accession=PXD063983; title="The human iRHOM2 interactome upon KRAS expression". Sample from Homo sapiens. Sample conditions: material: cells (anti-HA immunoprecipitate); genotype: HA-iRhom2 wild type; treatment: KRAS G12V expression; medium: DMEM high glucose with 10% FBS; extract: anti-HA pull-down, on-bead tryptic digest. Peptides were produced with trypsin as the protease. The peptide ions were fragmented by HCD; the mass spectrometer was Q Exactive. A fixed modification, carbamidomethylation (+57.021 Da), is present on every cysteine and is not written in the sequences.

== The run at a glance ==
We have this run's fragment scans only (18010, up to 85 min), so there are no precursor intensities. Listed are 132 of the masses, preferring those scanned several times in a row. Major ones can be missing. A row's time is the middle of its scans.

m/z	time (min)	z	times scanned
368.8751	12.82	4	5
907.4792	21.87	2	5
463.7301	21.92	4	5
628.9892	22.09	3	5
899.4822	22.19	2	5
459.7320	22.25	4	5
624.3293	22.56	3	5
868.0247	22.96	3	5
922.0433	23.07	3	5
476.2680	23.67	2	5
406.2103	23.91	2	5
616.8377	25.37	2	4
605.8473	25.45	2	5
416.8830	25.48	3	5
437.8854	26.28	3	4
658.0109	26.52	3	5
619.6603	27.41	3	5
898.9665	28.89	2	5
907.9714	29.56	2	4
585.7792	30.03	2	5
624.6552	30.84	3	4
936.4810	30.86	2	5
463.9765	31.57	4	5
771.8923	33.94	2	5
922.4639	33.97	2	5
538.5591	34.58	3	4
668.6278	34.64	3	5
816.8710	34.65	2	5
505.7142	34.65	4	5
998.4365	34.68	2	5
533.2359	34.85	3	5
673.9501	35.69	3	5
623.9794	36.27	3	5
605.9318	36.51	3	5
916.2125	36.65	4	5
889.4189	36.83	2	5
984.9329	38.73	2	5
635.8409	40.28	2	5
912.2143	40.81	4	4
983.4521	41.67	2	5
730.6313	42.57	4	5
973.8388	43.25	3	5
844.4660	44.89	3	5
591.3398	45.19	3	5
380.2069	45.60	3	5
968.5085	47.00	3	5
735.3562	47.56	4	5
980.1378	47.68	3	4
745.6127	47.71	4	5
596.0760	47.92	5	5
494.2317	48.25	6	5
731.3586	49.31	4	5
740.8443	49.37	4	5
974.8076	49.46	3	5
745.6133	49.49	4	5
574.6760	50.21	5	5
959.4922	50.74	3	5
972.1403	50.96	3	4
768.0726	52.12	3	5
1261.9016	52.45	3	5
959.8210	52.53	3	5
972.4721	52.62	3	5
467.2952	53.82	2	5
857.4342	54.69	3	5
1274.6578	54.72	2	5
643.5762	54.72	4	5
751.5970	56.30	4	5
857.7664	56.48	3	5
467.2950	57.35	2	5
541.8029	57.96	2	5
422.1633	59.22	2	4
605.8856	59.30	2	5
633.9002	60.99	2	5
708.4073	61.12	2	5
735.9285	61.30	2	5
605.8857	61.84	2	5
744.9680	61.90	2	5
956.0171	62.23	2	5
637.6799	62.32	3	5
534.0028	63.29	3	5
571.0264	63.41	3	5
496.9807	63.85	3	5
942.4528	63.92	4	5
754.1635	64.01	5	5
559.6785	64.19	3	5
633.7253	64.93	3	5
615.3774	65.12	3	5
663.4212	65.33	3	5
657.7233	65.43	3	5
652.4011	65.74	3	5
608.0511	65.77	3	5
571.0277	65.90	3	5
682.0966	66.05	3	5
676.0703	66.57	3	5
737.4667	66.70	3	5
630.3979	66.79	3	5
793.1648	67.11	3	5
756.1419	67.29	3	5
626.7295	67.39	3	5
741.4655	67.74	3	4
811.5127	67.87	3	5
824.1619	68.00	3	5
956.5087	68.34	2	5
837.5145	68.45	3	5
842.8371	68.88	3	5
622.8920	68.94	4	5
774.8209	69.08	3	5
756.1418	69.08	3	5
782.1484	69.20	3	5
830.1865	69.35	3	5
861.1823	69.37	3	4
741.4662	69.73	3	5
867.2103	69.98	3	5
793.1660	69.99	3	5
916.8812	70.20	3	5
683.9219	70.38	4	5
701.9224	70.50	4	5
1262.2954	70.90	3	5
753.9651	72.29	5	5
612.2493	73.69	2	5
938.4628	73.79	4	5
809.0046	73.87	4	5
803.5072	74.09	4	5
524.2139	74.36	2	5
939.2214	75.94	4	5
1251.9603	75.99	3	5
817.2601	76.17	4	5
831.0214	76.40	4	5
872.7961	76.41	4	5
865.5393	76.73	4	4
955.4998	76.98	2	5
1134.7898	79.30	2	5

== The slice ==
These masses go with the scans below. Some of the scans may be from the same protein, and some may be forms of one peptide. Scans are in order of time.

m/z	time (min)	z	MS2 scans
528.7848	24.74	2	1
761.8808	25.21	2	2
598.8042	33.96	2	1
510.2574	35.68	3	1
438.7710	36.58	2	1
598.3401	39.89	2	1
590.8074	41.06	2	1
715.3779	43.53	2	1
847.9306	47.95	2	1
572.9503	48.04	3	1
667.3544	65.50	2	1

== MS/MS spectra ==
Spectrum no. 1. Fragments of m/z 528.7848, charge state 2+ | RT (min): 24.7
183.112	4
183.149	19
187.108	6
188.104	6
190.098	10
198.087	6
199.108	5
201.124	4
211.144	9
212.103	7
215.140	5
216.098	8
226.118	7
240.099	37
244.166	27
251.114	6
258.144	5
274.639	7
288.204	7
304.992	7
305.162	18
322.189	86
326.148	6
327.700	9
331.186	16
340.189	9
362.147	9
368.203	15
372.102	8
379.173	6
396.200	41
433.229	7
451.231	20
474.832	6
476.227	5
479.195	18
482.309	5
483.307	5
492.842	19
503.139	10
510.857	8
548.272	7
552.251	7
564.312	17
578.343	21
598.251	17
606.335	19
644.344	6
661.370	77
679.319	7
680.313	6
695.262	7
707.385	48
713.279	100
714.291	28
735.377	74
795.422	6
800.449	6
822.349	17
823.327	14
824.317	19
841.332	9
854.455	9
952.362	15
Ions assigned: y2 at 322.189, y3 at 451.231, y4 at 564.312, y5 at 661.370, y5²⁺ at 331.186, b2 at 240.099, b3 at 396.200, b5 at 606.335, b6 at 735.377, y2-NH3 at 305.162, y5-NH3 at 644.344, y6-NH3 at 800.449, b3-NH3 at 379.173, b4-NH3 at 476.227, a2 at 212.103, a3 at 368.203, a5 at 578.343, a6 at 707.385, internal-PL-CO at 183.149, internal-PL at 211.144, internal-PLE at 340.189
Best candidate: [Gln->pyro-Glu]-QQRPLEFR
How sure: firm, 99%
Lower-ranked matches: none
Source protein: Myeloid leukemia factor 2 (MLF2, Q15773)

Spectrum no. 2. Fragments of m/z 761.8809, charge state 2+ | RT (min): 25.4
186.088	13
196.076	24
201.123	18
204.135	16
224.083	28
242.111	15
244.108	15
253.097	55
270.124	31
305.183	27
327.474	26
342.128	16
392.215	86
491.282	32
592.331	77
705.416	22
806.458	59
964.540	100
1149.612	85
Ions assigned: no ion series assigned
Best candidate: no confident match

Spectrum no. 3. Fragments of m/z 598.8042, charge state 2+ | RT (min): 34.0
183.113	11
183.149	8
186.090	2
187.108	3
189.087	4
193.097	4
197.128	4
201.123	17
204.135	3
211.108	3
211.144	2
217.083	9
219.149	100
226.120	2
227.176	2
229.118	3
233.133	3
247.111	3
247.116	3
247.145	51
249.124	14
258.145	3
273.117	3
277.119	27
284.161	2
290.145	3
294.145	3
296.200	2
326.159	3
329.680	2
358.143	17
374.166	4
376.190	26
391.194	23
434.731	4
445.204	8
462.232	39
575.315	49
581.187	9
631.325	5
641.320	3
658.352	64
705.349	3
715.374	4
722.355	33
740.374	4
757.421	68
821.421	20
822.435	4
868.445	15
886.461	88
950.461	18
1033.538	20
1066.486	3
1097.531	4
Ions assigned: y2 at 290.145, y3 at 391.194, y4 at 462.232, y5 at 575.315, y6 at 722.355, y7 at 821.421, y8 at 950.461, y9 at 1097.531, b2 at 247.145, b3 at 376.190, y2-NH3 at 273.117, y3-NH3 at 374.166, y4-NH3 at 445.204, y6-CH4SO at 658.352, y7-CH4SO at 757.421, y8-CH4SO at 886.461, y9-CH4SO at 1033.538, a2 at 219.149, internal-TD-CO at 189.087, internal-EV-CO at 201.123, internal-EV-H2O at 211.108, internal-TD at 217.083, internal-EV at 229.118, internal-VM[Oxidation] at 247.111, internal-FE-CO at 249.124, internal-FE at 277.119
Best candidate: VFEVM[Oxidation]LATDR
How sure: firm, 99%
Lower-ranked matches: none
Source protein: Protein-L-isoaspartate(D-aspartate) O-methyltransferase (PCMT1, P22061)

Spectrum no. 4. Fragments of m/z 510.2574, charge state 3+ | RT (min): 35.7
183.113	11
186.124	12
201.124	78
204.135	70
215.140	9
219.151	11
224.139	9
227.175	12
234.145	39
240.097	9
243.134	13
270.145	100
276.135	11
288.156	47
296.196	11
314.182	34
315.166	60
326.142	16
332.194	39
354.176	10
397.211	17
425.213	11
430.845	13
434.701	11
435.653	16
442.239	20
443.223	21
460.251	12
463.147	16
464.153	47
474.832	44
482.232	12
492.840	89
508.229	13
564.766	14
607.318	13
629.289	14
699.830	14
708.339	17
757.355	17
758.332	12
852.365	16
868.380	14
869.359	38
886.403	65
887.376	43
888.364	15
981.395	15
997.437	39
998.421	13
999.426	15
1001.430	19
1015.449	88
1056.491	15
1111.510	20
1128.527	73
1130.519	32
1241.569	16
Ions assigned: y2 at 204.135, y3 at 332.194, y4 at 460.251, y5 at 607.318, y7 at 886.403, y8 at 1015.449, y8²⁺ at 508.229, y9 at 1128.527, y9²⁺ at 564.766, y12²⁺ at 708.339, b2 at 201.124, b3 at 288.156, y2-H2O at 186.124, y3-H2O at 314.182, y3-NH3 at 315.166, y4-H2O at 442.239, y4-NH3 at 443.223, y7-H2O at 868.380, y7-H2O²⁺ at 434.701, y8-H2O at 997.437, y8-NH3 at 998.421, y9-NH3 at 1111.510, y12-NH3²⁺ at 699.830, b2-H2O at 183.113, b3-H2O at 270.145, internal-LE-CO at 215.140, internal-LL at 227.175, internal-LE at 243.134, internal-QF at 276.135, y8-NH3 iso1 at 999.426
Best candidate: ISSLLEEQFQQGK with a sodium ion in place of a proton (+21.982 Da); the site is not settled
How sure: good, 90%
Lower-ranked matches: none
Source protein: Small ribosomal subunit protein eS8 (RPS8, P62241)

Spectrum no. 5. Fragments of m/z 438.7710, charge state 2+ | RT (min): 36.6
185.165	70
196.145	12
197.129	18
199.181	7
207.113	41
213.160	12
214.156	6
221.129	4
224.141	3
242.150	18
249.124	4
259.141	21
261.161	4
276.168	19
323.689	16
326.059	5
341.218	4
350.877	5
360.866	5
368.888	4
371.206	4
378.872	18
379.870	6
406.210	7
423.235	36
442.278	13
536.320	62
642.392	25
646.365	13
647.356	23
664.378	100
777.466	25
Ions assigned: y2 at 276.168, y3 at 423.235, y4 at 536.320, y5 at 664.378, y6 at 777.466, b2 at 213.160, b3 at 341.218, y2-NH3 at 259.141, y3-NH3 at 406.210, y5-H2O at 646.365, y5-NH3 at 647.356, y5-H2O²⁺ at 323.689, a2 at 185.165, internal-LQ-CO at 214.156, internal-FT-CO at 221.129, internal-LQ at 242.150, internal-FT at 249.124, internal-LF at 261.161
Best candidate: VLQLFTR
How sure: firm, 99%
Lower-ranked matches: none
Source protein: Condensin complex subunit 1 (NCAPD2, Q15021)

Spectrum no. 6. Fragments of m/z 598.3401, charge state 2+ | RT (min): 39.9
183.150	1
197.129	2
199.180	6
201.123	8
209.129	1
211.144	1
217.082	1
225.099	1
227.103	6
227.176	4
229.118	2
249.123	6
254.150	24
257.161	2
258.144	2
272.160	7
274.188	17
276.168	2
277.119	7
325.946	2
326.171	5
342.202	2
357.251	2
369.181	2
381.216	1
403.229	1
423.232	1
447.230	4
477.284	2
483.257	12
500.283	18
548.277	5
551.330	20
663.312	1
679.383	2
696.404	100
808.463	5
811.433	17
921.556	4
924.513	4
Ions assigned: y2 at 274.188, y3 at 403.229, y4 at 500.283, y7 at 811.433, y8 at 924.513, b3 at 272.160, b7 at 696.404, y2-NH3 at 257.161, y4-NH3 at 483.257, y6-NH3 at 679.383, b3-H2O at 254.150, internal-PV at 197.129, internal-LL-CO at 199.180, internal-SL at 201.123, internal-PE at 227.103, internal-LL at 227.176, internal-LD at 229.118, internal-LDP at 326.171, internal-LLD at 342.202
Best candidate: ASLLDPVPEVR
How sure: firm, 99%
Lower-ranked matches: none
Source protein: Stalled ribosome sensor GCN1 (GCN1, Q92616)

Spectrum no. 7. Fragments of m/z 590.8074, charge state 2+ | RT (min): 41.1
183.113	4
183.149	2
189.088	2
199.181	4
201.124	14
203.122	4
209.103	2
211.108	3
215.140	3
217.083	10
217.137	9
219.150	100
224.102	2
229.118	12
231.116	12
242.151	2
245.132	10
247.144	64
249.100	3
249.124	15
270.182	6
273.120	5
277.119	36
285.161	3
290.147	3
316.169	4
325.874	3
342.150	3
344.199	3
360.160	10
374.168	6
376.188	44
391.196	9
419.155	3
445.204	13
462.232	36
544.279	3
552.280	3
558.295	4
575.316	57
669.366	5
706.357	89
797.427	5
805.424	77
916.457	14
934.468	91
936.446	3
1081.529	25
Compared with scan 3, this peptide measures about 15.99 Da lighter. Recurring here: scan 3's b2, b3, y2, y3, y4 and y5. Moved by the same mass: that scan's y6 to 706.357, y7 to 805.424, y8 to 934.468, y9 to 1081.529.
Ions assigned: y2 at 290.147, y3 at 391.196, y4 at 462.232, y5 at 575.316, y6 at 706.357, y7 at 805.424, y8 at 934.468, y9 at 1081.529, b2 at 247.144, b3 at 376.188, y2-NH3 at 273.120, y3-NH3 at 374.168, y4-NH3 at 445.204, y5-NH3 at 558.295, y8-H2O at 916.457, a2 at 219.150, internal-TD-CO at 189.088, internal-EV-CO at 201.124, internal-VM-CO at 203.122, internal-EV-H2O at 211.108, internal-TD at 217.083, internal-ML-CO at 217.137, internal-EV at 229.118, internal-VM at 231.116, internal-ML at 245.132, internal-FE-CO at 249.124, internal-FE at 277.119, internal-MLA at 316.169, internal-EVM-H2O at 342.150, internal-VML at 344.199, internal-EVM at 360.160
Best candidate: VFEVMLATDR
How sure: firm, 99%
Lower-ranked matches: none
Source protein: Protein-L-isoaspartate(D-aspartate) O-methyltransferase (PCMT1, P22061)

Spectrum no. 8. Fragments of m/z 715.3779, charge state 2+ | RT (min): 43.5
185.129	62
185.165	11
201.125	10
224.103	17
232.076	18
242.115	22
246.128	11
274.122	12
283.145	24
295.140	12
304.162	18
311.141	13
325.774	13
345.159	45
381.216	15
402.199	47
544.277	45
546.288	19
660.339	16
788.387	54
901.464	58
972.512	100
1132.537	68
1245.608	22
Ions assigned: y2 at 304.162, y4 at 546.288, y5 at 660.339, y6 at 788.387, y7 at 901.464, y8 at 972.512, y9 at 1132.537, y10 at 1245.608, b2 at 185.129, internal-CA at 232.076, internal-LC-CO at 246.128, internal-LC at 274.122, internal-LCA at 345.159
Best candidate: AILCAIQNLEER
How sure: firm, 99%
Lower-ranked matches: none
Source protein: Midasin (MDN1, Q9NU22)

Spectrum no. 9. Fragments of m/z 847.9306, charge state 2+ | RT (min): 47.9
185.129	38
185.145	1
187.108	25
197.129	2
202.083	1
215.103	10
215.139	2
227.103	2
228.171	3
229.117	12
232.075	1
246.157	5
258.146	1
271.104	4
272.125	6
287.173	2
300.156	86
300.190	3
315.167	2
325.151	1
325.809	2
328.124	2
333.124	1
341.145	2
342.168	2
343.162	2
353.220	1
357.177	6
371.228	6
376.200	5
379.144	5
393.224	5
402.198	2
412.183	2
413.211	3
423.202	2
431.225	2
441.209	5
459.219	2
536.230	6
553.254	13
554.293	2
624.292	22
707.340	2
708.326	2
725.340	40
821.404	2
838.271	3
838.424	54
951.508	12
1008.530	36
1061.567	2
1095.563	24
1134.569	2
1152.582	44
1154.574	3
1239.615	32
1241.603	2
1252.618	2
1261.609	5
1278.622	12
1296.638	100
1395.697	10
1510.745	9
Ions assigned: y2 at 246.157, y3 at 393.224, y4 at 553.254, y5 at 624.292, y6 at 725.340, y7 at 838.424, y8 at 951.508, y9 at 1008.530, y10 at 1095.563, y11 at 1152.582, y12 at 1239.615, y13 at 1296.638, y14 at 1395.697, y15 at 1510.745, b2 at 185.129, b3 at 300.156, y3-NH3 at 376.200, y4-NH3 at 536.230, y7-NH3 at 821.404, y11-H2O at 1134.569, y13-H2O at 1278.622, internal-DV-CO at 187.108, internal-LT-H2O at 197.129, internal-GSG at 202.083, internal-DV at 215.103, internal-LT at 215.139, internal-LD at 229.117, internal-AC at 232.075, internal-SGI at 258.146, internal-DVG at 272.125, internal-GSGI at 315.167, internal-TAC at 333.124, internal-SGIL at 371.228, internal-ACF at 379.144
Best candidate: ALDVGSGSGILTACFAR
How sure: firm, 99%
Lower-ranked matches: none
Source protein: Protein-L-isoaspartate(D-aspartate) O-methyltransferase (PCMT1, P22061)

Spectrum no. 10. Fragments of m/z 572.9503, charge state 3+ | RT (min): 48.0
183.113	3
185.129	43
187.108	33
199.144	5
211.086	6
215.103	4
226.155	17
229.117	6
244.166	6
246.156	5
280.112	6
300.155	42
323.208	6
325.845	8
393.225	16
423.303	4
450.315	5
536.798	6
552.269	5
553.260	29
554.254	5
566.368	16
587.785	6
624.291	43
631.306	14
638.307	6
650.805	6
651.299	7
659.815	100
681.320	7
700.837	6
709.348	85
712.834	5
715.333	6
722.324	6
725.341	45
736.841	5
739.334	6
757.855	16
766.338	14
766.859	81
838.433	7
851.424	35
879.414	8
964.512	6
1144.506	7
Ions assigned: no ion series assigned
Best candidate: none found

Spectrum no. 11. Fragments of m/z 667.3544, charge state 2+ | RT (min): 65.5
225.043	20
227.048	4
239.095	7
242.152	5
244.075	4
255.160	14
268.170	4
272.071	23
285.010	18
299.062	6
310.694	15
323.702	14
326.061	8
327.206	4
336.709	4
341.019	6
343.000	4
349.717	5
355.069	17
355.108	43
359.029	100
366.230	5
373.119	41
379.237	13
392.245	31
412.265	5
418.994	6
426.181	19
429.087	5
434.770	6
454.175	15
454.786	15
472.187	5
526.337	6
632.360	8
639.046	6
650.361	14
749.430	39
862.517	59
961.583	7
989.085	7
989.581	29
Ions assigned: y5 at 650.361, y6 at 749.430, y7 at 862.517, y8 at 961.583, b2 at 272.071, b3 at 373.119, b4 at 472.187, b3-H2O at 355.108, b4-H2O at 454.175, a2 at 244.075
Best candidate: CQ[Ammonia-loss]TVIVQSFLR
How sure: fair, 75%
Lower-ranked matches: none
Source protein: PCI domain-containing protein 2 (PCID2, Q5JVF3), if the peptide is right

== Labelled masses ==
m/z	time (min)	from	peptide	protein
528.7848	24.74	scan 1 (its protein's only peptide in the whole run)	[Gln->pyro-Glu]-QQRPLEFR	MLF2 (rests on one peptide)
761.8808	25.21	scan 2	not assigned	-
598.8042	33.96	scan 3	VFEVM[Oxidation]LATDR	PCMT1
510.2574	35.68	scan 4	ISSLLEEQFQQGK plus a sodium ion in place of a proton (+21.982 Da), site not determined	RPS8
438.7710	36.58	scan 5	VLQLFTR	NCAPD2
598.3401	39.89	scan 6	ASLLDPVPEVR	GCN1
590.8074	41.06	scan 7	VFEVMLATDR	PCMT1
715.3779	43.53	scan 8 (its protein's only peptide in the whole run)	AILCAIQNLEER	MDN1 (rests on one peptide)
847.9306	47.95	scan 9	ALDVGSGSGILTACFAR	PCMT1
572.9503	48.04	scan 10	not assigned	-
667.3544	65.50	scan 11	CQ[Ammonia-loss]TVIVQSFLR (uncertain)	PCID2, if the peptide is right

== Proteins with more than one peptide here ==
- Scans 3, 7 and 9: 2 peptides of Protein-L-isoaspartate(D-aspartate) O-methyltransferase (PCMT1, P22061). These scans cover residues 28-37 and 82-98 of its 227 residues.